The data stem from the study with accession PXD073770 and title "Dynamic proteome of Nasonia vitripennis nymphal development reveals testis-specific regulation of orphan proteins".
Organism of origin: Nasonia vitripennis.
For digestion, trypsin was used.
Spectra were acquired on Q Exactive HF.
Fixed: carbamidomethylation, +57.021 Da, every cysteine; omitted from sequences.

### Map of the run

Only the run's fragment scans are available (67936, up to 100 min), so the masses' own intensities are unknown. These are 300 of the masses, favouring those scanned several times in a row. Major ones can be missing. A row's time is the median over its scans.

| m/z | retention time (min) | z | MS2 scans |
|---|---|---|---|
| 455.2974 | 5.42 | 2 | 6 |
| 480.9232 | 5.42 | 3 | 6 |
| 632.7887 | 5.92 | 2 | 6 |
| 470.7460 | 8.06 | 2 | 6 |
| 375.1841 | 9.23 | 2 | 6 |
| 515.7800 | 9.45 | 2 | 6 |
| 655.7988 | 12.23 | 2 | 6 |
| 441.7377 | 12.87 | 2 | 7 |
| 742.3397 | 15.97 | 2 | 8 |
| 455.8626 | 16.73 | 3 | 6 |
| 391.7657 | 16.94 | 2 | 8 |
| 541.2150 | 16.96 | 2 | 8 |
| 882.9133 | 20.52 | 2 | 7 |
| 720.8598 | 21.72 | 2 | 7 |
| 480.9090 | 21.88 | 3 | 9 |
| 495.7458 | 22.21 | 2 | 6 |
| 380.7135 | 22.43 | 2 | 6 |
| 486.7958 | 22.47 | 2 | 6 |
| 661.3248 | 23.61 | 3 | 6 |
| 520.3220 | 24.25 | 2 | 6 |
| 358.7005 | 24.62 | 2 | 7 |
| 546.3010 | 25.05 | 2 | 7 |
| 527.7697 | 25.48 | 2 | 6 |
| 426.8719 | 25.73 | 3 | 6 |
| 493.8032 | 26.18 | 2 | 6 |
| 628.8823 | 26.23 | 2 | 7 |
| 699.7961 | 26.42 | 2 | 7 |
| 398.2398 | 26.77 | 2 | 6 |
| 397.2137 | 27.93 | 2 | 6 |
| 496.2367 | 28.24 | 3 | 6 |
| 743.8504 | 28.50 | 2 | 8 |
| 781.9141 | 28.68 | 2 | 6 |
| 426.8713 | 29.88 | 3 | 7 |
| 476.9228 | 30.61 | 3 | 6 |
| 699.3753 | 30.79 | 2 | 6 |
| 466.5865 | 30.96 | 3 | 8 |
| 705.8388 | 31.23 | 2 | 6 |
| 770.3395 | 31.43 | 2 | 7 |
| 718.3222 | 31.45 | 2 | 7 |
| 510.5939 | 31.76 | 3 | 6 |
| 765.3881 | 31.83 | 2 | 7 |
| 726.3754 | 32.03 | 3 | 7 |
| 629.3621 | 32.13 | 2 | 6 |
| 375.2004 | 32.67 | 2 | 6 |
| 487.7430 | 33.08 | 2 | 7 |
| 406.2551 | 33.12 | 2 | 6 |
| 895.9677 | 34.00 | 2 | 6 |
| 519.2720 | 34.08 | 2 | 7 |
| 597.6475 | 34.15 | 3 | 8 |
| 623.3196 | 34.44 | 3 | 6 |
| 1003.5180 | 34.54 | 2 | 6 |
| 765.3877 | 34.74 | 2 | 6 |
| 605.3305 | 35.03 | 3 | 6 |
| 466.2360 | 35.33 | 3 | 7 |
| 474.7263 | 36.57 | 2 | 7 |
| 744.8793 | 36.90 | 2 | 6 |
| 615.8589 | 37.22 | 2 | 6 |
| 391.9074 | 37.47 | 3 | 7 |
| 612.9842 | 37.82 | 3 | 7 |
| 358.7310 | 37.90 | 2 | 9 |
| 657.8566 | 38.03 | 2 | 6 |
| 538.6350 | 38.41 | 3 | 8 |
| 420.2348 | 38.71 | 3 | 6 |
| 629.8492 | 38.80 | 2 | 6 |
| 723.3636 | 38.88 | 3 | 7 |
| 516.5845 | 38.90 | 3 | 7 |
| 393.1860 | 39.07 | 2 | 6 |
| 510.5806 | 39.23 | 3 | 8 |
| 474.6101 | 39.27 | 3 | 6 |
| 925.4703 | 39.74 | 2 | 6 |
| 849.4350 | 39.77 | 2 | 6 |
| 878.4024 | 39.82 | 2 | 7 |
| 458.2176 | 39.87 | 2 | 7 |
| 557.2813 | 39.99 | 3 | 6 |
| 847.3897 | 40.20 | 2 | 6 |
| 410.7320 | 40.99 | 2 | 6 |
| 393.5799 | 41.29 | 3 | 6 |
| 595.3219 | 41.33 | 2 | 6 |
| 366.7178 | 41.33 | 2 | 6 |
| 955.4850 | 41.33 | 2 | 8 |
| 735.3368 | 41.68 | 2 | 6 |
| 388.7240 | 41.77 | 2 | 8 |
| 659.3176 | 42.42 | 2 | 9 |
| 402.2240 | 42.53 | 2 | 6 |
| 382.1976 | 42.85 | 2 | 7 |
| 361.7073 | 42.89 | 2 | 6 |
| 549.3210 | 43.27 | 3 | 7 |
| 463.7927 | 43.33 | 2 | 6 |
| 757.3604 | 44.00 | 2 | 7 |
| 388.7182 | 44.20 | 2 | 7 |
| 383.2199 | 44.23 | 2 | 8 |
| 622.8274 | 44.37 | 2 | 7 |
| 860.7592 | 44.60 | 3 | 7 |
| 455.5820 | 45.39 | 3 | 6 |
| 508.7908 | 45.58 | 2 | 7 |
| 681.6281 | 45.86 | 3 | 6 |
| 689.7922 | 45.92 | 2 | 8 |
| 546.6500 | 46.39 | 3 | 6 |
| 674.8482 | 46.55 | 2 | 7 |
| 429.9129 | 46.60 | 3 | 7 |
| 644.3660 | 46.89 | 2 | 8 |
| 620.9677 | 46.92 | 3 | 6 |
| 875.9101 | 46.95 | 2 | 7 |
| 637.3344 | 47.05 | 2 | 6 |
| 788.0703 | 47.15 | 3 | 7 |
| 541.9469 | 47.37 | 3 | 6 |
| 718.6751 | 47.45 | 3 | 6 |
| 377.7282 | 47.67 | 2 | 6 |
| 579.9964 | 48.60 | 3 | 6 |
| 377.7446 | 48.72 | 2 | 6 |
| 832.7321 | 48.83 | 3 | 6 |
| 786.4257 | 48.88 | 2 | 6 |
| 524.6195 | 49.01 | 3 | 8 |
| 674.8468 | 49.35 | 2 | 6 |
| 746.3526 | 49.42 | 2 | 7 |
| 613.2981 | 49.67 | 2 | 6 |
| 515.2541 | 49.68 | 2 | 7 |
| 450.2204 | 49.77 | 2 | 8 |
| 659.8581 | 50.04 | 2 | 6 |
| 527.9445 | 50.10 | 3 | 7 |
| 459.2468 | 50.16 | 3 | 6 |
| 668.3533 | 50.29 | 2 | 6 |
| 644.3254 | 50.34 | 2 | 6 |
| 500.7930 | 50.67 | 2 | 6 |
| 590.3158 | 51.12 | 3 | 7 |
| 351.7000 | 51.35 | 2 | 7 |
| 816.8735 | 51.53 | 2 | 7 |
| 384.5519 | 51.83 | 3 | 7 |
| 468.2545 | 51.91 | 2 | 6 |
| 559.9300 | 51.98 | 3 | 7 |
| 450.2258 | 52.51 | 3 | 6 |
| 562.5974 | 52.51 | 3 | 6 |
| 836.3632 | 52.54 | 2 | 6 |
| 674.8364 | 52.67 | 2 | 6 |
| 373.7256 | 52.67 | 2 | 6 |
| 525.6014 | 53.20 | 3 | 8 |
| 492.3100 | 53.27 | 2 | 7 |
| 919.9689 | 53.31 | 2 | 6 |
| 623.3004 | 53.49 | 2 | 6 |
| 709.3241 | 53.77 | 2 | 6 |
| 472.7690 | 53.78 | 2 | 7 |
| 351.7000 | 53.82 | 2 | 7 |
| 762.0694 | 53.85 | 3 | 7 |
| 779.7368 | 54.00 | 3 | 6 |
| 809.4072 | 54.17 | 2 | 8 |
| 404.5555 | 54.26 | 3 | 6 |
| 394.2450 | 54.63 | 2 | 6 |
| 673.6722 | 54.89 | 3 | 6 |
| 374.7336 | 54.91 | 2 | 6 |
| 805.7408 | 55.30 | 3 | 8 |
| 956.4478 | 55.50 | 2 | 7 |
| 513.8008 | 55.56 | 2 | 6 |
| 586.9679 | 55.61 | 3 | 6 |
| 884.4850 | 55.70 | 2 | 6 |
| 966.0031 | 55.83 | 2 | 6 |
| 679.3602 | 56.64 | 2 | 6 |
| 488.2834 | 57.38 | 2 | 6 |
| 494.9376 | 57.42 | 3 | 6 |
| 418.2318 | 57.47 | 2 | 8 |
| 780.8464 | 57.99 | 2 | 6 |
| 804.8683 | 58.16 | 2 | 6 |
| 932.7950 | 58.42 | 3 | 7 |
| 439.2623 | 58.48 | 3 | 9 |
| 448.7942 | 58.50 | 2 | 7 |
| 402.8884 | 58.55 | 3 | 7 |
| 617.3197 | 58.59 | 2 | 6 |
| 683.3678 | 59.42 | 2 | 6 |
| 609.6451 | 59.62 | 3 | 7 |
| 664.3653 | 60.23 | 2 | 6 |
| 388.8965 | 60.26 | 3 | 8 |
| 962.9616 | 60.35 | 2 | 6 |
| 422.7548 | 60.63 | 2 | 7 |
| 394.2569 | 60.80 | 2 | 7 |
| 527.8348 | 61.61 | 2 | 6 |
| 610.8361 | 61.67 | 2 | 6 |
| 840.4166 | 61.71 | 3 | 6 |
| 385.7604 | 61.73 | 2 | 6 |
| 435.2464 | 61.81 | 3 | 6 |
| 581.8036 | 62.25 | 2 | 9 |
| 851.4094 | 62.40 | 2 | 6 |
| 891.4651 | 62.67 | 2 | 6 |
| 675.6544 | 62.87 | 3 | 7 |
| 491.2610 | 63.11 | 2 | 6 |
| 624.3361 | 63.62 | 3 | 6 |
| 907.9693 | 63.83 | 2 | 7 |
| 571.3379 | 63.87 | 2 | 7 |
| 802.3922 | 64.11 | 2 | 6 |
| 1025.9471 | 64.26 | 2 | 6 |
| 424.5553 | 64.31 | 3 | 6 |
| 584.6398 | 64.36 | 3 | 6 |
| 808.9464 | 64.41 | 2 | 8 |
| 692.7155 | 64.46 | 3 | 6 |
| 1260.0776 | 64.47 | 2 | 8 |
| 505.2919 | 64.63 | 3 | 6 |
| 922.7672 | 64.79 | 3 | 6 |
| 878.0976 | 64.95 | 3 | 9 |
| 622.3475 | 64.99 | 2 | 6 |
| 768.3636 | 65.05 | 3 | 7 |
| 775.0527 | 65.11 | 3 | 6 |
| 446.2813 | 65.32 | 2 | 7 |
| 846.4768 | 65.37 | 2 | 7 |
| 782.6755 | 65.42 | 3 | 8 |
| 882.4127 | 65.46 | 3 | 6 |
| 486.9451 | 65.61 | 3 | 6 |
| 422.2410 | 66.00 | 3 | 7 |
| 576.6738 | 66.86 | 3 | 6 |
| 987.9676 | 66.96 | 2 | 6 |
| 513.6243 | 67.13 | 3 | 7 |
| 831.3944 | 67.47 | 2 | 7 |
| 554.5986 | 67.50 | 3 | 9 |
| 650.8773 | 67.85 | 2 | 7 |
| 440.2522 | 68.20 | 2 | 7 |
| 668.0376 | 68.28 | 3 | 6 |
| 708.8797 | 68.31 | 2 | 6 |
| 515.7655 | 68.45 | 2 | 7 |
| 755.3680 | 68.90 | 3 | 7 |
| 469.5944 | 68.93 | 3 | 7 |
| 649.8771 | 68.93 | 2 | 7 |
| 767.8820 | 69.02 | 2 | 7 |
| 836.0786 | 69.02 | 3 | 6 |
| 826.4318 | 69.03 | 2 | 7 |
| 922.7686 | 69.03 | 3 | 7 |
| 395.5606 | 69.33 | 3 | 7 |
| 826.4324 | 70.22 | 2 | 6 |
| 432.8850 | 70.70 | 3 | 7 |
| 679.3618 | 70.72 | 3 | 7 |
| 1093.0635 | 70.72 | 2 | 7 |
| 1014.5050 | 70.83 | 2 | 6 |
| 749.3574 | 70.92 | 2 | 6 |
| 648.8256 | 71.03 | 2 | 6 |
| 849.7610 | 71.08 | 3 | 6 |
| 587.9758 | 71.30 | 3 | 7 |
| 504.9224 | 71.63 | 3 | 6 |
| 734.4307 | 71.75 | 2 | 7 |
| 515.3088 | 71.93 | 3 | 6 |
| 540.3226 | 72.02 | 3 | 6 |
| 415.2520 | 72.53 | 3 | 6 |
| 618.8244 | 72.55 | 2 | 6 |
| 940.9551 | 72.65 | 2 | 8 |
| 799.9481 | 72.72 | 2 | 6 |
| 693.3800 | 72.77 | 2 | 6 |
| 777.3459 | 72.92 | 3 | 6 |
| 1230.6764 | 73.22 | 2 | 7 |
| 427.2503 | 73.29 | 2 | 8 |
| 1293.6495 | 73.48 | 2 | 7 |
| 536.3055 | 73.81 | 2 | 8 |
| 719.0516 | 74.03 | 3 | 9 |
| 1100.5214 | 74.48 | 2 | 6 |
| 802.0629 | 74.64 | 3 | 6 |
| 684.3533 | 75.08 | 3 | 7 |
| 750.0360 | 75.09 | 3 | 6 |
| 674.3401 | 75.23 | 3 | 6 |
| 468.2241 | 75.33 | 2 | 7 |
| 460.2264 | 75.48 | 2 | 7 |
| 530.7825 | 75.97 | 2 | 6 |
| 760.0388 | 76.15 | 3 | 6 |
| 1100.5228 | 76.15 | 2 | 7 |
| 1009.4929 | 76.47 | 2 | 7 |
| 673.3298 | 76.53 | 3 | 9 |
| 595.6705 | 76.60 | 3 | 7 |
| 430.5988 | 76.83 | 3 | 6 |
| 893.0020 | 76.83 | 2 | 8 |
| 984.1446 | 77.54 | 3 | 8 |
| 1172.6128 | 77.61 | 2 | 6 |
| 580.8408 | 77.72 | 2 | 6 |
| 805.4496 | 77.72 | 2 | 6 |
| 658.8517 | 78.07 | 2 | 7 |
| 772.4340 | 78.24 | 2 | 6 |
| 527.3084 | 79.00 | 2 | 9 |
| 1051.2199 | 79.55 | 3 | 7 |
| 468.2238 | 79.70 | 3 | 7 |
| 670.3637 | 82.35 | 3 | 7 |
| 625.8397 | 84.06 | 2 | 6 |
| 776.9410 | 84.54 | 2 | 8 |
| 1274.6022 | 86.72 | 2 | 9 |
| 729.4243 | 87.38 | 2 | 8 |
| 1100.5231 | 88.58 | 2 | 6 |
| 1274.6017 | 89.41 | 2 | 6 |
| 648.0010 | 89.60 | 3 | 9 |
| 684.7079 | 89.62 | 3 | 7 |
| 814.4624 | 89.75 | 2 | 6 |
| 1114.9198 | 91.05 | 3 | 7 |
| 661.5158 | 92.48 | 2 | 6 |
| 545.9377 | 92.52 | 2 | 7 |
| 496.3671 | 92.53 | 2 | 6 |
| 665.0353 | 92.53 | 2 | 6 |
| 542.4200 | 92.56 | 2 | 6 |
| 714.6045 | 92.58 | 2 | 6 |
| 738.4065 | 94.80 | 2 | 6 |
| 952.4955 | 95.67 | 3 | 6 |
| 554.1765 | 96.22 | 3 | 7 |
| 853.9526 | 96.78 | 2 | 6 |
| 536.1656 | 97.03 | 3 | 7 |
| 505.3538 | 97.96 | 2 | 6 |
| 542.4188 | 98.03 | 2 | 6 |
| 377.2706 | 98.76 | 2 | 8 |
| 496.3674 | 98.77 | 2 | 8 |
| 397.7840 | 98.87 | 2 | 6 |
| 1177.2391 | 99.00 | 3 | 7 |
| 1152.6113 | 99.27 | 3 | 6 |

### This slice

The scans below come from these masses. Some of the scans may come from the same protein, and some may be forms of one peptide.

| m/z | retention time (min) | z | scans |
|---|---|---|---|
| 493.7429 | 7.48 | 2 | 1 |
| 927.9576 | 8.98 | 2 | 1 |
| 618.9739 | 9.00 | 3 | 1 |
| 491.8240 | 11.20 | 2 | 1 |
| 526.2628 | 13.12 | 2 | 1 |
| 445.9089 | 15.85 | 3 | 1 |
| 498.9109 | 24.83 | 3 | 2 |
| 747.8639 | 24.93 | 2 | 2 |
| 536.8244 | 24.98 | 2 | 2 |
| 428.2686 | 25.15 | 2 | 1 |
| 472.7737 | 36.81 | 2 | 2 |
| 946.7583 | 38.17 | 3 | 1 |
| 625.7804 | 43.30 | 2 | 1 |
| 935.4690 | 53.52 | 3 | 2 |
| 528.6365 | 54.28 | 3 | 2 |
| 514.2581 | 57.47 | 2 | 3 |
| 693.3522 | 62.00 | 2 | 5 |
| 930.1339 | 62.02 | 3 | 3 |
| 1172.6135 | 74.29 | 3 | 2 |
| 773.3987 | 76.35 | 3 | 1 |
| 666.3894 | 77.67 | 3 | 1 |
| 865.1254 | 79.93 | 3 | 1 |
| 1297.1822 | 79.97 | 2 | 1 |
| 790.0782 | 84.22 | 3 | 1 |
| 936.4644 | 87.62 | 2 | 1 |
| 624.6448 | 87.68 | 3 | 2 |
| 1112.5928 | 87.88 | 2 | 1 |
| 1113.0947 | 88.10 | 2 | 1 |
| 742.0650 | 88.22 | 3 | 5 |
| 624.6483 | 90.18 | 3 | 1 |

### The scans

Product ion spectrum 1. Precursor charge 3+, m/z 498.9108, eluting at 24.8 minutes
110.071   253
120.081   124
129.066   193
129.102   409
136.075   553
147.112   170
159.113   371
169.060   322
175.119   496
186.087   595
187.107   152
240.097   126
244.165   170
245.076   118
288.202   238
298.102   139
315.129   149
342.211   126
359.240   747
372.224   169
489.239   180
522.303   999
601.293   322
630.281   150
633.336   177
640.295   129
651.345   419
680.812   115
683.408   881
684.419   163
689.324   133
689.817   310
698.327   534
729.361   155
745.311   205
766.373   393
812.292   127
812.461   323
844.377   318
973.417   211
Candidate: VSREEQDEYALR (confident)
Source protein: acetyl-CoA C-acyltransferase (100115579, A0A7M7GBC1)
Fragment matches: 136.075 Imm-Y | 159.113 a2 | 175.119 y1 | 187.107 b2 | 245.076 internal-DE | 288.202 y2 | 342.211 y3-NH3 | 359.240 y3 | 522.303 y4 | 601.293 b5 | 633.336 y5-H2O | 651.345 y5 | 689.324 y11-H2O++ | 689.817 y11-NH3++ | 698.327 y11++ | 766.373 y6 | 844.377 b7 | 973.417 b8

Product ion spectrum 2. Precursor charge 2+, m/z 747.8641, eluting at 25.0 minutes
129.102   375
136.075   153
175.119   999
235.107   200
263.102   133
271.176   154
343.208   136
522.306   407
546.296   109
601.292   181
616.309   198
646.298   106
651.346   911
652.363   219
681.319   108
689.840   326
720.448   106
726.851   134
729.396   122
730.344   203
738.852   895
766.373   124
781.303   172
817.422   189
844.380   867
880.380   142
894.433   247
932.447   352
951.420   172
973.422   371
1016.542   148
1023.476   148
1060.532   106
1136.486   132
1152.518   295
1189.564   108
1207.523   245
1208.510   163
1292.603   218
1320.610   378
Same neutral mass as scan 1, at another charge and at about the same time. Recurring here: scan 1's b5, b7, b8, y1, y4, y5 and y6.
Candidate: VSREEQDEYALR (confident)
Source protein: acetyl-CoA C-acyltransferase (100115579, A0A7M7GBC1)
Fragment matches: 136.075 Imm-Y | 175.119 y1 | 235.107 internal-YA | 271.176 y2-NH3 | 343.208 b3 | 522.306 y4 | 601.292 b5 | 646.298 y10-NH3++ | 651.346 y5 | 738.852 prec-H2O++ | 766.373 y6 | 844.380 b7 | 894.433 y7 | 973.422 b8 | 1023.476 y8 | 1136.486 b9 | 1152.518 y9 | 1207.523 b10 | 1320.610 b11

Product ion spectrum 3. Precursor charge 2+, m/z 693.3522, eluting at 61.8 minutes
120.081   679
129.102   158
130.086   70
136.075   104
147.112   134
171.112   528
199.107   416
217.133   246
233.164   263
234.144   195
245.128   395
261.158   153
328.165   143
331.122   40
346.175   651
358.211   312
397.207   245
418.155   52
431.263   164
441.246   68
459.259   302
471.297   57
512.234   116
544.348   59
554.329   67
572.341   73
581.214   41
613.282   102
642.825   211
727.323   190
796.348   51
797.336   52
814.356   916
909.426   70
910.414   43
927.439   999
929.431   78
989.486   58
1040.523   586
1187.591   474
Candidate: TPFLLSNTDYSK (confident)
Source protein: acetyl-CoA C-acyltransferase (100115579, A0A7M7GBC1)
Fragment matches: 120.081 Imm-F | 129.102 y1-H2O | 130.086 y1-NH3 | 136.075 Imm-Y | 147.112 y1 | 171.112 a2 | 199.107 b2 | 217.133 internal-PF-CO | 233.164 internal-FL-CO | 234.144 y2 | 245.128 internal-PF | 261.158 internal-FL | 328.165 b3-H2O | 331.122 internal-NTD | 346.175 b3 | 358.211 internal-PFL | 397.207 y3 | 418.155 internal-SNTD | 431.263 a4 | 441.246 b4-H2O | 459.259 b4 | 471.297 internal-PFLL | 512.234 y4 | 544.348 a5 | 554.329 b5-H2O | 572.341 b5 | 613.282 y5 | 642.825 y11++ | 727.323 y6 | 796.348 y7-H2O | 797.336 y7-NH3 | 814.356 y7 | 909.426 y8-H2O | 910.414 y8-NH3 | 927.439 y8 | 989.486 b9 | 1040.523 y9 | 1187.591 y10

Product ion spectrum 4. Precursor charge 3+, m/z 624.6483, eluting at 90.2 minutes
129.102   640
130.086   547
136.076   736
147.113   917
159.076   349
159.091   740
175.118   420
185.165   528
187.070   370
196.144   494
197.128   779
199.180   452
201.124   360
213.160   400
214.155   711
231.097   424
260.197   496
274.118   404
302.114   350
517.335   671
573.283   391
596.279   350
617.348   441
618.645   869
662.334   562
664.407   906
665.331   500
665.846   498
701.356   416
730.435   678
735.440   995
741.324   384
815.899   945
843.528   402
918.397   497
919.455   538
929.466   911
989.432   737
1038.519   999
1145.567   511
Candidate: DAIDYVIYGTVMQEVR (fairly confident)
Source protein: acetyl-CoA C-acyltransferase (100115579, A0A7M7GBC1)
Fragment matches: 136.076 Imm-Y | 159.076 a2 | 175.118 y1 | 187.070 b2 | 618.645 prec-H2O+++ | 662.334 y5 | 919.455 y8

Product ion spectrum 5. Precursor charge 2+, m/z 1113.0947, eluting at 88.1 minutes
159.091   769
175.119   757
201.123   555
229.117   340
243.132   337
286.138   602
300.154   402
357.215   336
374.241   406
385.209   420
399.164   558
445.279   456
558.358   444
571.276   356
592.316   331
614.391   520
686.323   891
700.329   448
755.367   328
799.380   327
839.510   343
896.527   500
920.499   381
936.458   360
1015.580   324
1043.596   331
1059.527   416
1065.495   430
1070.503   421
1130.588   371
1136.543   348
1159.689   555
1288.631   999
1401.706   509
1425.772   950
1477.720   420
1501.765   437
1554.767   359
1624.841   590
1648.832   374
Candidate: DIGVWEVHEAFAAQILANLK isolated at M+1 (confident)
Source protein: acetyl-CoA C-acyltransferase (100115579, A0A7M7GBC1)
Fragment matches: 159.091 Imm-W | 201.123 a2 | 229.117 b2 | 286.138 b3 | 357.215 y3-NH3 | 374.241 y3 | 385.209 b4 | 445.279 y4 | 558.358 y5 | 700.329 b6 | 920.499 y16++ | 936.458 b8 | 1065.495 b9 | 1136.543 b10 | 1159.689 y11 | 1425.772 y13 | 1648.832 b15-H2O

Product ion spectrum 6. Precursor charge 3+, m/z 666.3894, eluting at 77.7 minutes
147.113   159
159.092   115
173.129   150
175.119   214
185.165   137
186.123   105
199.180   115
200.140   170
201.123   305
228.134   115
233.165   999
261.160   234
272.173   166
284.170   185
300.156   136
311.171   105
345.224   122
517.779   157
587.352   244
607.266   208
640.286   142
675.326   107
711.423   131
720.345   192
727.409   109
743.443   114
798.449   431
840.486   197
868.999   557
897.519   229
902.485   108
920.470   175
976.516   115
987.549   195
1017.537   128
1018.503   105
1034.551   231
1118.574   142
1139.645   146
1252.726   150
Candidate: FIGELGKLEIVSNSILHK (fairly confident)
Source protein: Eukaryotic translation initiation factor 4 gamma 2 (A0A7M7LQN9)
Fragment matches: 147.113 y1 | 173.129 internal-SI-CO | 186.123 internal-GK | 201.123 internal-SI | 233.165 a2 | 261.160 b2 | 284.170 y2 | 300.156 internal-IGE | 711.423 y6 | 727.409 b7-H2O | 798.449 y7 | 840.486 y15++ | 868.999 y16++ | 897.519 y8 | 987.549 b9 | 1139.645 y10 | 1252.726 y11

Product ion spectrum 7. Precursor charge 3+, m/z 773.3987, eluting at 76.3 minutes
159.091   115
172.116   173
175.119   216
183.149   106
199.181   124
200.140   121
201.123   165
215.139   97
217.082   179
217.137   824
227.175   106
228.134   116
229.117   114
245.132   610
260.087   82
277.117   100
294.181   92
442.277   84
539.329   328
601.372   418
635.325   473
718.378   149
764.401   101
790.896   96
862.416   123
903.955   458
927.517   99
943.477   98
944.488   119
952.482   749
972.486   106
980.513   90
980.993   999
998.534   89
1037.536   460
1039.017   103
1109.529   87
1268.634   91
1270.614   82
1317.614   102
Candidate: MLIGPPEELSLRPSANSMTFK (fairly confident)
Source protein: Eukaryotic translation initiation factor 4 gamma 2 (A0A7M7LQN9)
Fragment matches: 199.181 internal-LI-CO | 201.123 internal-LS | 217.137 a2 | 227.175 internal-LI | 245.132 b2 | 294.181 y2 | 903.955 y16++ | 943.477 y17-H2O++ | 952.482 y17++ | 972.486 y18-NH3++ | 980.513 b9 | 980.993 y18++ | 1037.536 y19++

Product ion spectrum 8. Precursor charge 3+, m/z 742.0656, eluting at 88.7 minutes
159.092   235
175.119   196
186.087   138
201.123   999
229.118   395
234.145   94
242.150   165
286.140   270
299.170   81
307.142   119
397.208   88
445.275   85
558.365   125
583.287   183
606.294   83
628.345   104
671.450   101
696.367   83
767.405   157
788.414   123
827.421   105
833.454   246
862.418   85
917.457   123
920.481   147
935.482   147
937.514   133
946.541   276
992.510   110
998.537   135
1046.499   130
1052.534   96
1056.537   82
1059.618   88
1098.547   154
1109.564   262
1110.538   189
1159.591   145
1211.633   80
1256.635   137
Candidate: DIGVWEVHEAFAAQILANLK (fairly confident)
Source protein: acetyl-CoA C-acyltransferase (100115579, A0A7M7GBC1)
Fragment matches: 159.092 Imm-W | 201.123 a2 | 229.118 b2 | 286.140 b3 | 299.170 internal-LAN | 445.275 y4 | 558.365 y5 | 671.450 y6 | 917.457 b17-NH3++ | 920.481 y16++ | 998.537 y18++
Likely also present: DLFGDGLAIWYSK (2+), giving 234.145 y2 | 397.208 y3 | 583.287 y4 | 696.367 y5 | 767.405 y6 | 937.514 y8 | 1052.534 y9 | 1109.564 y10 | 1256.635 y11

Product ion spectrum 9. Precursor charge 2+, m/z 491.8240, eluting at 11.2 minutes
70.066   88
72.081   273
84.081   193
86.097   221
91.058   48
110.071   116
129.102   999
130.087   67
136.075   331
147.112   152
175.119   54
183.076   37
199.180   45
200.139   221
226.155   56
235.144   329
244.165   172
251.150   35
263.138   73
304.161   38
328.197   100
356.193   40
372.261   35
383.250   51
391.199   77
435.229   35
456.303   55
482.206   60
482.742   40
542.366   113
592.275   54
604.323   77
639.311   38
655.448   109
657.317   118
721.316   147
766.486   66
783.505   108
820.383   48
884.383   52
Candidate: AKQLGLKPK (confident)
Source protein: acetyl-CoA C-acyltransferase (100115579, A0A7M7GBC1)
Fragment matches: 70.066 Imm-P | 84.081 Imm-K-NH3 | 86.097 Imm-L/I | 129.102 y1-H2O | 130.087 y1-NH3 | 147.112 y1 | 200.139 b2 | 226.155 y2-H2O | 244.165 y2 | 328.197 b3 | 372.261 y3 | 456.303 y8++ | 542.366 y5 | 655.448 y6 | 766.486 y7-NH3 | 783.505 y7

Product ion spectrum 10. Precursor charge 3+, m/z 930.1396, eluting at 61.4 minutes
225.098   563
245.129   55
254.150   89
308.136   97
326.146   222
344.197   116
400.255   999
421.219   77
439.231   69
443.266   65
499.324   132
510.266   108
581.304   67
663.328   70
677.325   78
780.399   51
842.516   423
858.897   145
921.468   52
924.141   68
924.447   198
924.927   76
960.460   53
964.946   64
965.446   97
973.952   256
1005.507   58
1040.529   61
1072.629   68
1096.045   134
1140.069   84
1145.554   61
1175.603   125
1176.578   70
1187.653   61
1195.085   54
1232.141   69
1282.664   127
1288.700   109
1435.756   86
Candidate: SHTLAAQAHQNGHFTDMVPFVVPGVK (confident)
Source protein: acetyl-CoA C-acyltransferase (100115579, A0A7M7GBC1)
Fragment matches: 225.098 b2 | 245.129 internal-PF | 254.150 internal-VPG | 308.136 b3-H2O | 326.146 b3 | 344.197 internal-VPF | 400.255 y4 | 421.219 b4-H2O | 439.231 b4 | 443.266 internal-VPFV | 499.324 y5 | 510.266 b5 | 581.304 b6 | 677.325 b13++ | 780.399 b8 | 842.516 y8 | 858.897 b16++ | 924.141 prec-H2O+++ | 964.946 b18-H2O++ | 965.446 b18-NH3++ | 973.952 b18++ | 1040.529 y19++ | 1072.629 y10 | 1096.045 y20-NH3++ | 1140.069 y21++ | 1145.554 b21++ | 1175.603 y22++ | 1187.653 y11 | 1195.085 b22++ | 1232.141 y23++ | 1282.664 y24++ | 1288.700 y12 | 1435.756 y13

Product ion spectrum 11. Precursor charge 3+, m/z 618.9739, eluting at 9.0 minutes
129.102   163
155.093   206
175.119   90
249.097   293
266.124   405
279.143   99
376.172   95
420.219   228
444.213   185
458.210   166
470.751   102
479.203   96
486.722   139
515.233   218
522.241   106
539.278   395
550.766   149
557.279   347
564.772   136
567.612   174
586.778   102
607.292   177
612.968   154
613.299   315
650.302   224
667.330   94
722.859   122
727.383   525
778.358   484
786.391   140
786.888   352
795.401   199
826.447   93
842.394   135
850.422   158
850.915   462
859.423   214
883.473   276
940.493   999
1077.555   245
Candidate: HQQQQQHGGVGLHSTGR (confident)
Source protein: Eukaryotic translation initiation factor 4 gamma 2 (A0A7M7LQN9)
Fragment matches: 175.119 y1 | 249.097 b2-NH3 | 266.124 b2 | 279.143 y5++ | 376.172 b3-H2O | 420.219 y4 | 458.210 b7++ | 470.751 y10++ | 486.722 b8++ | 515.233 b9++ | 522.241 b4 | 539.278 y11++ | 557.279 y5 | 564.772 b10++ | 612.968 prec-H2O+++ | 613.299 prec-NH3+++ | 650.302 b5 | 722.859 y14-NH3++ | 727.383 y7 | 778.358 b6 | 786.391 y15-H2O++ | 786.888 y15-NH3++ | 795.401 y15++ | 826.447 y8 | 850.422 y16-H2O++ | 850.915 y16-NH3++ | 859.423 y16++ | 883.473 y9 | 940.493 y10 | 1077.555 y11

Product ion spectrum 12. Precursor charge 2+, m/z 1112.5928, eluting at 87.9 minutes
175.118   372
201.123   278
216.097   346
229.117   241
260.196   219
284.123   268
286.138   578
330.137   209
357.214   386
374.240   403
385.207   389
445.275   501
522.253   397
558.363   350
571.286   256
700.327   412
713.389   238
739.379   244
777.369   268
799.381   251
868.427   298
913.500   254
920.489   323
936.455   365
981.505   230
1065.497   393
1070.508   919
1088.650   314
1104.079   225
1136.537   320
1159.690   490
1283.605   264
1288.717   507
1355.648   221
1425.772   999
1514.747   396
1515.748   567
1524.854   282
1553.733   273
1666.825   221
The same neutral mass as scan 8, in a different charge state. Recurring here: scan 8's b2, b3, y4, y5 and y16++.
Candidate: DIGVWEVHEAFAAQILANLK (confident)
Source protein: acetyl-CoA C-acyltransferase (100115579, A0A7M7GBC1)
Fragment matches: 201.123 a2 | 229.117 b2 | 260.196 y2 | 286.138 b3 | 357.214 y3-NH3 | 374.240 y3 | 385.207 b4 | 445.275 y4 | 558.363 y5 | 571.286 b5 | 700.327 b6 | 713.389 y13++ | 777.369 b14++ | 920.489 y16++ | 936.455 b8 | 1065.497 b9 | 1088.650 y10 | 1104.079 prec-NH3++ | 1136.537 b10 | 1159.690 y11 | 1283.605 b11 | 1288.717 y12 | 1425.772 y13 | 1524.854 y14 | 1553.733 b14 | 1666.825 b15

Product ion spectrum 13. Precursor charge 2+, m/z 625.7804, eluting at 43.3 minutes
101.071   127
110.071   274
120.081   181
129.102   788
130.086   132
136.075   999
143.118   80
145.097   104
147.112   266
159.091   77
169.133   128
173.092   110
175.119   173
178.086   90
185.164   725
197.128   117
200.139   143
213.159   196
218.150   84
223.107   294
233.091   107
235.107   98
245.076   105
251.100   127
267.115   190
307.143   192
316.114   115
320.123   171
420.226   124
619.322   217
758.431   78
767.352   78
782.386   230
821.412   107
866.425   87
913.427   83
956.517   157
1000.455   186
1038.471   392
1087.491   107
Candidate: YSSMYAQLCK (confident)
Source protein: Eukaryotic translation initiation factor 4 gamma 2 (A0A7M7LQN9)
Fragment matches: 101.071 Imm-Q | 129.102 y1-H2O | 130.086 y1-NH3 | 136.075 Imm-Y | 147.112 y1 | 223.107 a2 | 233.091 b2-H2O | 235.107 internal-YA | 251.100 b2 | 307.143 y2 | 320.123 b3-H2O | 420.226 y3 | 619.322 y5 | 782.386 y6 | 913.427 y7 | 1000.455 y8 | 1087.491 y9

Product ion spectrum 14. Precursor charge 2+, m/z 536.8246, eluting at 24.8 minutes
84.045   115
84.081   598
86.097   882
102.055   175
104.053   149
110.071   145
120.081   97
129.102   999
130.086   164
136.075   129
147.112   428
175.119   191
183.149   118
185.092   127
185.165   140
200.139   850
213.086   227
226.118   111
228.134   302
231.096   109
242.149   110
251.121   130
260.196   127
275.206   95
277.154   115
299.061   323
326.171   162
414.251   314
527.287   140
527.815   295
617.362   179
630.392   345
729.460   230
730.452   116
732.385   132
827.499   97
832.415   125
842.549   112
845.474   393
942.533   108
Candidate: ETLVNLQKK (fairly confident)
Source protein: acetyl-CoA C-acyltransferase (100115579, A0A7M7GBC1)
Fragment matches: 84.045 Imm-E-H2O | 84.081 Imm-K-NH3 | 86.097 Imm-L/I | 102.055 a1 | 129.102 y1-H2O | 130.086 y1-NH3 | 147.112 y1 | 213.086 b2-H2O | 231.096 b2 | 275.206 y2 | 326.171 b3-H2O | 527.815 prec-H2O++ | 630.392 y5 | 729.460 y6 | 842.549 y7

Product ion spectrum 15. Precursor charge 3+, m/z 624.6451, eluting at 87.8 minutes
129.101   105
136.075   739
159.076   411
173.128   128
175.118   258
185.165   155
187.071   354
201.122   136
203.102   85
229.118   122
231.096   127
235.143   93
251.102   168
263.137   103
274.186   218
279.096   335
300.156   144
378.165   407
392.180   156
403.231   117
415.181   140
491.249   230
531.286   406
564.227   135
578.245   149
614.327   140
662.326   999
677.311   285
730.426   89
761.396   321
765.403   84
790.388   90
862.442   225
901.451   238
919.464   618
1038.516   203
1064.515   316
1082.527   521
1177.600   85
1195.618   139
Same precursor as scan 4, but 2 min earlier. Shared peaks include scan 4's b2, y1, y5 and y8.
Candidate: DAIDYVIYGTVMQEVR (confident)
Source protein: acetyl-CoA C-acyltransferase (100115579, A0A7M7GBC1)
Fragment matches: 136.075 Imm-Y | 159.076 a2 | 173.128 internal-TV-CO | 175.118 y1 | 187.071 b2 | 201.122 internal-TV | 229.118 internal-ID | 235.143 internal-YV-CO | 251.102 internal-DY-CO | 263.137 internal-YV | 274.186 y2 | 279.096 internal-DY | 300.156 b3 | 378.165 internal-DYV | 392.180 internal-IDY | 403.231 y3 | 415.181 b4 | 491.249 internal-IDYV | 531.286 y4 | 578.245 b5 | 662.326 y5 | 677.311 b6 | 761.396 y6 | 790.388 b7 | 862.442 y7 | 901.451 y8-H2O | 919.464 y8 | 1064.515 y9-H2O | 1082.527 y9 | 1177.600 y10-H2O | 1195.618 y10

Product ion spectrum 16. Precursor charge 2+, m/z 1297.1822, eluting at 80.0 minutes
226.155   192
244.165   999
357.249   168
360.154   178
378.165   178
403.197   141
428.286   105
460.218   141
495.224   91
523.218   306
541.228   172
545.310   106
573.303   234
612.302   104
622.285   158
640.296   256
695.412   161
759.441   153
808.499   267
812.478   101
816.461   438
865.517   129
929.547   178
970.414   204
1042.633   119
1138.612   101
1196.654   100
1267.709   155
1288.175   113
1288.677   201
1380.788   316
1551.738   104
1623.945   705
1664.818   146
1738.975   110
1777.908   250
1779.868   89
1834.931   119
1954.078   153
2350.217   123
Candidate: EFTYVSQDPKDQLLLGPAYAIPK (confident)
Source protein: acetyl-CoA C-acyltransferase (100115579, A0A7M7GBC1)
Fragment matches: 226.155 y2-H2O | 244.165 y2 | 357.249 y3 | 360.154 b3-H2O | 378.165 b3 | 403.197 internal-PAYA | 428.286 y4 | 523.218 b4-H2O | 541.228 b4 | 612.302 a5 | 622.285 b5-H2O | 640.296 b5 | 695.412 internal-PKDQLL | 759.441 y7 | 812.478 y15++ | 816.461 y8 | 929.547 y9 | 970.414 b8 | 1042.633 y10 | 1288.175 prec-H2O++ | 1288.677 prec-NH3++ | 1380.788 y13-H2O | 1551.738 b13 | 1623.945 y15 | 1664.818 b14 | 1738.975 y16 | 1777.908 b15 | 1834.931 b16 | 1954.078 y18 | 2350.217 b21

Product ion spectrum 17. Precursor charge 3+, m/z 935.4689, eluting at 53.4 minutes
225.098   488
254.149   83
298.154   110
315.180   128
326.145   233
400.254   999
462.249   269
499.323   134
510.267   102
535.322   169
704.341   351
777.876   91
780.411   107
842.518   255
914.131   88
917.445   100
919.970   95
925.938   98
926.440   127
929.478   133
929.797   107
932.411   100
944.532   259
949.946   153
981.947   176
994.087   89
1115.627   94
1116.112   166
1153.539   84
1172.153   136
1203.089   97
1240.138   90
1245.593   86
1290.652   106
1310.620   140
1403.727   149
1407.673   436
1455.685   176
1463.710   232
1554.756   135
Against scan 10, the neutral mass is about 15.99 Da heavier. The peaks in common include that scan's b2, b3, b5, y4, y5 and y8. Shifted by that mass, divided by the ion's charge: scan 10's b18++ to 981.947, b21++ to 1153.539, y23++ to 1240.138, y24++ to 1290.652.
Candidate: SHTLAAQAHQNGHFTDM(ox)VPFVVPGVK (fairly confident)
Source protein: acetyl-CoA C-acyltransferase (100115579, A0A7M7GBC1)
Fragment matches: 225.098 b2 | 254.149 internal-VPG | 326.145 b3 | 400.254 y4 | 499.323 y5 | 510.267 b5 | 842.518 y8 | 914.131 prec-CH4SO+++ | 929.797 prec-NH3+++ | 932.411 b17++ | 981.947 b18++ | 1153.539 b21++ | 1240.138 y23++ | 1290.652 y24++

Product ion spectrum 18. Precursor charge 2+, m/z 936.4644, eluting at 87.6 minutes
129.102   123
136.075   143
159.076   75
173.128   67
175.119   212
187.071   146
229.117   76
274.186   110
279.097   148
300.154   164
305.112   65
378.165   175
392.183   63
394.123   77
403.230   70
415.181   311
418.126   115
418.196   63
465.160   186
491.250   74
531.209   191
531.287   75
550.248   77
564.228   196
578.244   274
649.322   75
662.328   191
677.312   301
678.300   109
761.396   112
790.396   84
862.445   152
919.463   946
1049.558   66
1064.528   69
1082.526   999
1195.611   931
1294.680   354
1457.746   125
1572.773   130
The same neutral mass as scan 15, in a different charge state and at about the same time. The peaks in common include scan 15's y3, y4, y5, y6, y7, y8, y9 and y10.
Candidate: DAIDYVIYGTVMQEVR (confident)
Source protein: acetyl-CoA C-acyltransferase (100115579, A0A7M7GBC1)
Fragment matches: 136.075 Imm-Y | 159.076 a2 | 175.119 y1 | 187.071 b2 | 229.117 internal-ID | 274.186 y2 | 279.097 internal-DY | 300.154 b3 | 378.165 internal-DYV | 392.183 internal-IDY | 403.230 y3 | 415.181 b4 | 491.250 internal-IDYV | 531.287 y4 | 550.248 a5 | 578.244 b5 | 649.322 a6 | 662.328 y5 | 677.312 b6 | 761.396 y6 | 790.396 b7 | 862.445 y7 | 919.463 y8 | 1082.526 y9 | 1195.611 y10 | 1294.680 y11 | 1457.746 y12 | 1572.773 y13

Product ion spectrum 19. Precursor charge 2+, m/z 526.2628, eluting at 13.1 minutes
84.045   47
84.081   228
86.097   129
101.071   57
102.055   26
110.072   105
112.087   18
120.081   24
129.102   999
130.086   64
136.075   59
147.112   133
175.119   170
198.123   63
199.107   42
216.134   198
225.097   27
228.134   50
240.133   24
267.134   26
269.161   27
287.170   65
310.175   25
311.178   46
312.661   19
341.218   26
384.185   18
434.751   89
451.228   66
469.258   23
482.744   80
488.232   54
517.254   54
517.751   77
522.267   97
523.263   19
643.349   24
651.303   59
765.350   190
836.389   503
Candidate: SKANEAFER (confident)
Source protein: Eukaryotic translation initiation factor 4 gamma 2 (A0A7M7LQN9)
Fragment matches: 84.045 Imm-E-H2O | 84.081 Imm-K-NH3 | 102.055 Imm-E | 112.087 Imm-R-NH3 | 120.081 Imm-F | 175.119 y1 | 198.123 b2-H2O | 199.107 b2-NH3 | 216.134 b2 | 269.161 b3-H2O | 287.170 b3 | 384.185 b4-NH3 | 451.228 y3 | 482.744 y8++ | 517.254 prec-H2O++ | 517.751 prec-NH3++ | 522.267 y4 | 651.303 y5 | 765.350 y6 | 836.389 y7

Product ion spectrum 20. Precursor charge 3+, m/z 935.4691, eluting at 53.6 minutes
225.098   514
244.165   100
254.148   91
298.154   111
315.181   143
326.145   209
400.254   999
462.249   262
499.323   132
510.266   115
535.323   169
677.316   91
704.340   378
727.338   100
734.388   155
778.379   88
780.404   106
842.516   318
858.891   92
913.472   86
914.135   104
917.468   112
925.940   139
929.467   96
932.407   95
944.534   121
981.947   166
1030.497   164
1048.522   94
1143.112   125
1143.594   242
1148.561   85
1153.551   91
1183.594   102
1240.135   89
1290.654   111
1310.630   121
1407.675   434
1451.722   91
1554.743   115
Same precursor as scan 17 and at about the same time. The peaks in common include that scan's b17++, b18++, b21++, y4, y5, y8, y23++ and y24++.
Candidate: SHTLAAQAHQNGHFTDM(ox)VPFVVPGVK (confident)
Source protein: acetyl-CoA C-acyltransferase (100115579, A0A7M7GBC1)
Fragment matches: 225.098 b2 | 254.148 internal-VPG | 298.154 a3 | 326.145 b3 | 400.254 y4 | 499.323 y5 | 510.266 b5 | 677.316 b13++ | 780.404 b8 | 842.516 y8 | 858.891 b16++ | 914.135 prec-CH4SO+++ | 917.468 b9 | 929.467 prec-H2O+++ | 932.407 b17++ | 981.947 b18++ | 1048.522 y19++ | 1153.551 b21++ | 1183.594 y22++ | 1240.135 y23++ | 1290.654 y24++

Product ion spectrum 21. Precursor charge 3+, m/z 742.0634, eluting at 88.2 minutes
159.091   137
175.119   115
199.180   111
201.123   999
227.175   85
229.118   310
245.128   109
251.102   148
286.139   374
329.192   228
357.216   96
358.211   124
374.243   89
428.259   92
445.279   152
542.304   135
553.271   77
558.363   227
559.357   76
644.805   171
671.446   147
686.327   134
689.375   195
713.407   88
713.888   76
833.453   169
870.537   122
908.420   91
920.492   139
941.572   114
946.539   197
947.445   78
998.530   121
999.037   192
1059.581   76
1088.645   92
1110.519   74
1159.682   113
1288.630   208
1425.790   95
The same neutral mass as scan 12, at another charge and at about the same time. The peaks in common include scan 12's b3, y3, y4, y5, y10, y11, y13 and y16++.
Candidate: DIGVWEVHEAFAAQILANLK (confident)
Source protein: acetyl-CoA C-acyltransferase (100115579, A0A7M7GBC1)
Fragment matches: 159.091 Imm-W | 199.180 internal-IL-CO | 201.123 a2 | 227.175 internal-IL | 229.118 b2 | 286.139 b3 | 357.216 y3-NH3 | 374.243 y3 | 445.279 y4 | 553.271 b5-H2O | 558.363 y5 | 671.446 y6 | 713.407 y13++ | 870.537 y8 | 920.492 y16++ | 941.572 y9 | 998.530 y18++ | 999.037 y18++ isotope | 1088.645 y10 | 1159.682 y11 | 1425.790 y13

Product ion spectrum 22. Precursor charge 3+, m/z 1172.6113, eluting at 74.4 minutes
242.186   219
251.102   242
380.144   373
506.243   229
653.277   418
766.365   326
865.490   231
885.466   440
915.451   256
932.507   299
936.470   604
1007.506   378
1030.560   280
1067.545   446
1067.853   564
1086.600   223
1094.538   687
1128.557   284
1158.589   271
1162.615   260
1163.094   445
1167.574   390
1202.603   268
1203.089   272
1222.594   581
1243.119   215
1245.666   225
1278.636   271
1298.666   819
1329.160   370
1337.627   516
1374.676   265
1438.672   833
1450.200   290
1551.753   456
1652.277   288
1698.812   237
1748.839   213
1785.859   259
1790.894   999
Candidate: LKPAFVKPYGTVTAANASFLTDGASAGLIM(ox)TEEK isolated at M+1 (fairly confident)
Source protein: acetyl-CoA C-acyltransferase (100115579, A0A7M7GBC1)
Fragment matches: 242.186 b2 | 506.243 y4 | 653.277 y5 | 766.365 y6 | 865.490 b17++ | 936.470 y8 | 1007.506 y9 | 1030.560 b20-NH3++ | 1094.538 y10 | 1222.594 y12 | 1245.666 b25-H2O++ | 1337.627 y13 | 1374.676 y14-CH4SO | 1438.672 y14 | 1551.753 y15 | 1698.812 y16 | 1785.859 y17

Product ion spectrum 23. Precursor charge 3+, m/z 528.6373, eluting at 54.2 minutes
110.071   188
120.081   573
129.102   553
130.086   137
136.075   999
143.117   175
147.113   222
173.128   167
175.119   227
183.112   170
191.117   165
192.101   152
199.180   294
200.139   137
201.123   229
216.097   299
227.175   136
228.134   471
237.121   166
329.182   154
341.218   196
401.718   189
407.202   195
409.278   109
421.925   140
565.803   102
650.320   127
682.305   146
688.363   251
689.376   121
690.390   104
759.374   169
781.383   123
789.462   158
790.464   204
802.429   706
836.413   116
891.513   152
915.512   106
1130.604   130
Candidate: LNLISQLPEAEKTK (fairly confident)
Source protein: Eukaryotic translation initiation factor 4 gamma 2 (A0A7M7LQN9)
Fragment matches: 129.102 y1-H2O | 130.086 y1-NH3 | 147.113 y1 | 200.139 a2 | 228.134 b2 | 329.182 internal-ISQ | 341.218 b3 | 401.718 y7++ | 565.803 y10++ | 802.429 y7 | 915.512 y8 | 1130.604 y10

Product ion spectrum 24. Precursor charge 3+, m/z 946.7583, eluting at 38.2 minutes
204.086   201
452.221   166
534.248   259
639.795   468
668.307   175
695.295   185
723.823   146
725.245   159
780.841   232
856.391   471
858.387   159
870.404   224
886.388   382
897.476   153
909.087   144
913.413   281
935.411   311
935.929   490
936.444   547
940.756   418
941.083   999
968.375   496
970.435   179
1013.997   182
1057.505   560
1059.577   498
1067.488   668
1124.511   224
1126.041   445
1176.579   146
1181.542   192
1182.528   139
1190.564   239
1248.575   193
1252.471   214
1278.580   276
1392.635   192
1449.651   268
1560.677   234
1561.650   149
Candidate: NDNDEHSRPGGPLGGGPGGPGGPGSYGYGR (confident)
Source protein: Eukaryotic translation initiation factor 4 gamma 2 (A0A7M7LQN9)
Fragment matches: 452.221 y4 | 534.248 y11++ | 639.795 y14++ | 668.307 y15++ | 723.823 b14++ | 725.245 b6 | 780.841 b16++ | 856.391 y8 | 870.404 y28+++ | 886.388 b19++ | 913.413 y9 | 935.929 y22++ | 940.756 prec-H2O+++ | 941.083 prec-NH3+++ | 968.375 b8 | 970.435 y10 | 1013.997 y23++ | 1057.505 y24++ | 1067.488 y11 | 1124.511 y12 | 1126.041 y25++ | 1181.542 y13 | 1190.564 y26++ | 1278.580 y14 | 1392.635 y16 | 1449.651 y17 | 1560.677 b16

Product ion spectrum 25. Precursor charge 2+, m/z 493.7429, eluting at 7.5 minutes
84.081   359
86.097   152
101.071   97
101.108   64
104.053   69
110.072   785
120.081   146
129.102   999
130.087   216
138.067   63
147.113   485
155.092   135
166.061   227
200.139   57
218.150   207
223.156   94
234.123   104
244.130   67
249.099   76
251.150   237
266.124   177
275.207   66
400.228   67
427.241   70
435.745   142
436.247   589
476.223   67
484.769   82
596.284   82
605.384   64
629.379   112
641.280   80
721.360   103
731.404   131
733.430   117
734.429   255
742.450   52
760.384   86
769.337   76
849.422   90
Candidate: HQNNFQAK (confident)
Source protein: Eukaryotic translation initiation factor 4 gamma 2 (A0A7M7LQN9)
Fragment matches: 84.081 Imm-K-NH3 | 101.071 Imm-Q | 101.108 Imm-K | 110.072 Imm-H | 120.081 Imm-F | 129.102 y1-H2O | 130.087 y1-NH3 | 147.113 y1 | 200.139 y2-H2O | 218.150 y2 | 249.099 b2-NH3 | 266.124 b2 | 641.280 b5 | 721.360 y6 | 769.337 b6 | 849.422 y7

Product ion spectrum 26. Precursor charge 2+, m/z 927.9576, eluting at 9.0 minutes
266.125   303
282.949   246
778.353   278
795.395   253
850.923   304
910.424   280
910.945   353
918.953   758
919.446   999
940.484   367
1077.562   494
The same neutral mass as scan 11, at another charge and at about the same time. The peaks in common include scan 11's b2, b6, y10, y11 and y15++.
Candidate: HQQQQQHGGVGLHSTGR (tentative)
Source protein: Eukaryotic translation initiation factor 4 gamma 2 (A0A7M7LQN9), if the peptide is right
Fragment matches: 266.125 b2 | 778.353 b6 | 795.395 y15++ | 850.923 y16-NH3++ | 918.953 prec-H2O++ | 919.446 prec-NH3++ | 940.484 y10 | 1077.562 y11

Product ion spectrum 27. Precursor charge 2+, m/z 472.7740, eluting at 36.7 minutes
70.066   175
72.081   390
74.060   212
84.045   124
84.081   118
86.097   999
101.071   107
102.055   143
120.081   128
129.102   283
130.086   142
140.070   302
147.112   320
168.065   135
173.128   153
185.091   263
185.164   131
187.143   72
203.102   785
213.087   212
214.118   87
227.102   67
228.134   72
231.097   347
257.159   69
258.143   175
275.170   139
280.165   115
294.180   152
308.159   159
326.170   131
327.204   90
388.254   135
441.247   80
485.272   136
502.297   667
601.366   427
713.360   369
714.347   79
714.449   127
Relative to scan 14, the neutral mass is about 128.10 Da lighter. Shared peaks include that scan's b2 and y1. Shifted by that mass: scan 14's y5 to 502.297 (y4 here), y6 to 601.366 (y5 here), y7 to 714.449 (y6 here).
Candidate: ETLVNLQK (confident)
Source protein: acetyl-CoA C-acyltransferase (100115579, A0A7M7GBC1)
Fragment matches: 72.081 Imm-V | 74.060 Imm-T | 84.045 Imm-E-H2O | 84.081 Imm-K-NH3 | 86.097 Imm-L/I | 101.071 Imm-Q | 102.055 a1 | 129.102 y1-H2O | 130.086 y1-NH3 | 147.112 y1 | 203.102 a2 | 213.087 b2-H2O | 214.118 internal-VN | 228.134 internal-NL | 231.097 b2 | 257.159 y2-H2O | 258.143 y2-NH3 | 275.170 y2 | 326.170 b3-H2O | 327.204 internal-LVN | 388.254 y3 | 485.272 y4-NH3 | 502.297 y4 | 601.366 y5 | 714.449 y6

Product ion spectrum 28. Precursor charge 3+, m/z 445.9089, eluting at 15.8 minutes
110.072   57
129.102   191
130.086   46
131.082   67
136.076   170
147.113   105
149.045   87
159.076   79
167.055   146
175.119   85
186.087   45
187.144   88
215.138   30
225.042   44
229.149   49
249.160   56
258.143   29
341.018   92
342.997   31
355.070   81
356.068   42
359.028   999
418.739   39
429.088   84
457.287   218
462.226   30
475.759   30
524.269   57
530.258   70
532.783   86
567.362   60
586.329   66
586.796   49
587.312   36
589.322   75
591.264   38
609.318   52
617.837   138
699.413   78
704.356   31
Candidate: TGLNNHLEPGKR (confident)
Source protein: Eukaryotic translation initiation factor 4 gamma 2 (A0A7M7LQN9)
Fragment matches: 110.072 Imm-H | 131.082 a2 | 159.076 b2 | 175.119 y1 | 229.149 y4++ | 418.739 y7++ | 457.287 y4 | 475.759 y8++ | 524.269 y9-NH3++ | 532.783 y9++ | 586.329 y5 | 589.322 y10++ | 609.318 y11-NH3++ | 617.837 y11++ | 699.413 y6

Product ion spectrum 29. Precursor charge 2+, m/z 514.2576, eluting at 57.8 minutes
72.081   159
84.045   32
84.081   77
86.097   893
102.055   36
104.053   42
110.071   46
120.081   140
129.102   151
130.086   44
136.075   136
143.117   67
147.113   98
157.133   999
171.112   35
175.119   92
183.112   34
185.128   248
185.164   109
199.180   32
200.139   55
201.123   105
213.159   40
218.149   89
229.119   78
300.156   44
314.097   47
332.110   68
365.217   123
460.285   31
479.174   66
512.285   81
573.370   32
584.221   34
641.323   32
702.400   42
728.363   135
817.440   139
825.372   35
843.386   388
Candidate: ALDSEFFAK (confident)
Source protein: acetyl-CoA C-acyltransferase (100115579, A0A7M7GBC1)
Fragment matches: 84.045 Imm-E-H2O | 84.081 Imm-K-NH3 | 86.097 Imm-L/I | 102.055 Imm-E | 120.081 Imm-F | 129.102 y1-H2O | 130.086 y1-NH3 | 147.113 y1 | 157.133 a2 | 185.128 b2 | 200.139 y2-H2O | 201.123 y2-NH3 | 218.149 y2 | 229.119 internal-LD | 300.156 b3 | 314.097 internal-DSE-H2O | 332.110 internal-DSE | 365.217 y3 | 479.174 internal-DSEF | 512.285 y4 | 641.323 y5 | 728.363 y6 | 825.372 y7-H2O | 843.386 y7

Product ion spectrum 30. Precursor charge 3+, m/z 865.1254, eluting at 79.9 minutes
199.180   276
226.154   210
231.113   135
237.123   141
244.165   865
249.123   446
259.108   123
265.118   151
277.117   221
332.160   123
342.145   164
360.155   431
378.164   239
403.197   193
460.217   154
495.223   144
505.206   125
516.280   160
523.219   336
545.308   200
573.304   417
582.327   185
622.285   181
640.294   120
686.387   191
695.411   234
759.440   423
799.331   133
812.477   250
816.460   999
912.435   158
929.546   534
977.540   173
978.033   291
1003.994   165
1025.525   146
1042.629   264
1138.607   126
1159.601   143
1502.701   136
The same neutral mass as scan 16, in a different charge state and at about the same time. Recurring here: that scan's b3, b5, y2, y7, y8, y9, y10 and y15++.
Candidate: EFTYVSQDPKDQLLLGPAYAIPK (fairly confident)
Source protein: acetyl-CoA C-acyltransferase (100115579, A0A7M7GBC1)
Fragment matches: 226.154 y2-H2O | 237.123 internal-TY-CO | 244.165 y2 | 249.123 a2 | 259.108 b2-H2O | 265.118 internal-TY | 277.117 b2 | 332.160 internal-PAY | 360.155 b3-H2O | 378.164 b3 | 403.197 internal-PAYA | 516.280 internal-PAYAI | 523.219 b4-H2O | 582.327 internal-PKDQL | 622.285 b5-H2O | 640.294 b5 | 695.411 internal-PKDQLL | 759.440 y7 | 812.477 y15++ | 816.460 y8 | 929.546 y9 | 977.540 y18++ | 978.033 y18++ isotope | 1042.629 y10

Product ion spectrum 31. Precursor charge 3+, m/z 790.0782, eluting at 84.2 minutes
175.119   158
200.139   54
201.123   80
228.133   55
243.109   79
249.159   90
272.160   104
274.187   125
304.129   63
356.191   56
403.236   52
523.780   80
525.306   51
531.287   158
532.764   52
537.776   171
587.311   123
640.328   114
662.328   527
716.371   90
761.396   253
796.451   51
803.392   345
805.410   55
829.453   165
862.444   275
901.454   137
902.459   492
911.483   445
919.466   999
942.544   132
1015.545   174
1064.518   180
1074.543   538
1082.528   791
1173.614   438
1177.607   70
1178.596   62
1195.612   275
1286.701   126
Compared with scan 4, this peptide measures about 496.29 Da heavier. The peaks in common include scan 4's y1, y5 and y8.
Candidate: TGIPKDAIDYVIYGTVMQEVR (confident)
Source protein: acetyl-CoA C-acyltransferase (100115579, A0A7M7GBC1)
Fragment matches: 175.119 y1 | 201.123 internal-TV | 249.159 b5++ | 272.160 b3 | 274.187 y2 | 525.306 internal-PKDAI | 531.287 y4 | 532.764 y9-H2O++ | 537.776 b10++ | 587.311 b11++ | 640.328 internal-PKDAID | 662.328 y5 | 761.396 y6 | 796.451 b8 | 862.444 y7 | 901.454 y8-H2O | 911.483 b9 | 919.466 y8 | 1064.518 y9-H2O | 1074.543 b10 | 1082.528 y9 | 1173.614 b11 | 1177.607 y10-H2O | 1178.596 y10-NH3 | 1195.612 y10 | 1286.701 b12

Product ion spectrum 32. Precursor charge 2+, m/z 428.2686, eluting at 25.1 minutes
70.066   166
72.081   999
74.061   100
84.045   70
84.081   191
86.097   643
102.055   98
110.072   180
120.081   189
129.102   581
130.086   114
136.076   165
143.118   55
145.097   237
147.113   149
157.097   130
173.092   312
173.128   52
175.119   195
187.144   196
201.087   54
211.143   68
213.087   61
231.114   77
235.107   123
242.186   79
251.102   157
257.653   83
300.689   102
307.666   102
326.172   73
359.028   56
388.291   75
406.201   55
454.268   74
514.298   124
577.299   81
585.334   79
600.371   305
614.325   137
Candidate: VGVPDLKK (confident)
Source protein: acetyl-CoA C-acyltransferase (100115579, A0A7M7GBC1)
Fragment matches: 70.066 Imm-P | 72.081 Imm-V | 84.081 Imm-K-NH3 | 86.097 Imm-L/I | 129.102 a2 | 130.086 y1-NH3 | 147.113 y1 | 157.097 b2 | 213.087 internal-PD | 242.186 internal-LK | 300.689 y5++ | 326.172 internal-PDL | 388.291 y3 | 454.268 internal-PDLK | 600.371 y5

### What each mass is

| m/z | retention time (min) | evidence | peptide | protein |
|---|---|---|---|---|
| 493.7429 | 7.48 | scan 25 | HQNNFQAK | Eukaryotic translation initiation factor 4 gamma 2 (A0A7M7LQN9) |
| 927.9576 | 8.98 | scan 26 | HQQQQQHGGVGLHSTGR (uncertain) | Eukaryotic translation initiation factor 4 gamma 2 (A0A7M7LQN9), if the peptide is right |
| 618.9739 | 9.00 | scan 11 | HQQQQQHGGVGLHSTGR | Eukaryotic translation initiation factor 4 gamma 2 (A0A7M7LQN9) |
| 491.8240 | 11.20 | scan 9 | AKQLGLKPK | acetyl-CoA C-acyltransferase (A0A7M7GBC1) |
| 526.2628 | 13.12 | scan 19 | SKANEAFER | Eukaryotic translation initiation factor 4 gamma 2 (A0A7M7LQN9) |
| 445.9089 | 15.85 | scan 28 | TGLNNHLEPGKR | Eukaryotic translation initiation factor 4 gamma 2 (A0A7M7LQN9) |
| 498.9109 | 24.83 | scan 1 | VSREEQDEYALR | acetyl-CoA C-acyltransferase (A0A7M7GBC1) |
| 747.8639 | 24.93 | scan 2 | VSREEQDEYALR | acetyl-CoA C-acyltransferase (A0A7M7GBC1) |
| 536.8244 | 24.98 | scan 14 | ETLVNLQKK | acetyl-CoA C-acyltransferase (A0A7M7GBC1) |
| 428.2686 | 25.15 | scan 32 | VGVPDLKK | acetyl-CoA C-acyltransferase (A0A7M7GBC1) |
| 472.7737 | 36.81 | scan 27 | ETLVNLQK | acetyl-CoA C-acyltransferase (A0A7M7GBC1) |
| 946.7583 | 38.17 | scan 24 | NDNDEHSRPGGPLGGGPGGPGGPGSYGYGR | Eukaryotic translation initiation factor 4 gamma 2 (A0A7M7LQN9) |
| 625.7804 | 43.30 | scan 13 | YSSMYAQLCK | Eukaryotic translation initiation factor 4 gamma 2 (A0A7M7LQN9) |
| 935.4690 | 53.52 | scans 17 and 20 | SHTLAAQAHQNGHFTDM(ox)VPFVVPGVK | acetyl-CoA C-acyltransferase (A0A7M7GBC1) |
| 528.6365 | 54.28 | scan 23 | LNLISQLPEAEKTK | Eukaryotic translation initiation factor 4 gamma 2 (A0A7M7LQN9) |
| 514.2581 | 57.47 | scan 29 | ALDSEFFAK | acetyl-CoA C-acyltransferase (A0A7M7GBC1) |
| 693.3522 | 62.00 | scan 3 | TPFLLSNTDYSK | acetyl-CoA C-acyltransferase (A0A7M7GBC1) |
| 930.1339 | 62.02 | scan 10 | SHTLAAQAHQNGHFTDMVPFVVPGVK | acetyl-CoA C-acyltransferase (A0A7M7GBC1) |
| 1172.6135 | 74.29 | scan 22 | LKPAFVKPYGTVTAANASFLTDGASAGLIM(ox)TEEK isolated at M+1 | acetyl-CoA C-acyltransferase (A0A7M7GBC1) |
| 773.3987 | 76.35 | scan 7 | MLIGPPEELSLRPSANSMTFK | Eukaryotic translation initiation factor 4 gamma 2 (A0A7M7LQN9) |
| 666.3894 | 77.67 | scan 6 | FIGELGKLEIVSNSILHK | Eukaryotic translation initiation factor 4 gamma 2 (A0A7M7LQN9) |
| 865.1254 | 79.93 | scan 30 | EFTYVSQDPKDQLLLGPAYAIPK | acetyl-CoA C-acyltransferase (A0A7M7GBC1) |
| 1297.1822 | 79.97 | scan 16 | EFTYVSQDPKDQLLLGPAYAIPK | acetyl-CoA C-acyltransferase (A0A7M7GBC1) |
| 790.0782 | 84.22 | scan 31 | TGIPKDAIDYVIYGTVMQEVR | acetyl-CoA C-acyltransferase (A0A7M7GBC1) |
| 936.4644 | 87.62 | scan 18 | DAIDYVIYGTVMQEVR | acetyl-CoA C-acyltransferase (A0A7M7GBC1) |
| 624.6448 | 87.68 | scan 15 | DAIDYVIYGTVMQEVR | acetyl-CoA C-acyltransferase (A0A7M7GBC1) |
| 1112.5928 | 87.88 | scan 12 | DIGVWEVHEAFAAQILANLK | acetyl-CoA C-acyltransferase (A0A7M7GBC1) |
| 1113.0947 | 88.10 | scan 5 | DIGVWEVHEAFAAQILANLK isolated at M+1 | acetyl-CoA C-acyltransferase (A0A7M7GBC1) |
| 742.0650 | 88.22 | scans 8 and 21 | DIGVWEVHEAFAAQILANLK | acetyl-CoA C-acyltransferase (A0A7M7GBC1) |
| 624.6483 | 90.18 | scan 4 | DAIDYVIYGTVMQEVR | acetyl-CoA C-acyltransferase (A0A7M7GBC1) |

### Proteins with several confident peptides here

- Scans 1, 2, 3, 4, 5, 8, 9, 10, 12, 14, 15, 16, 17, 18, 20, 21, 22, 27, 29, 30, 31 and 32: 13 peptides of acetyl-CoA C-acyltransferase (100115579, A0A7M7GBC1). These scans cover residues 55-66, 75-104, 229-266, 286-328, 333-355, 366-394 and 403-410 of its 471 residues.
- Scans 6, 7, 11, 13, 19, 23, 24, 25 and 28: 9 peptides of Eukaryotic translation initiation factor 4 gamma 2 (A0A7M7LQN9). These scans cover residues 87-96, 111-139, 161-169, 195-212, 310-339, 420-427, 456-476 and 714-727 of its 926 residues. Scan 26 may belong here too.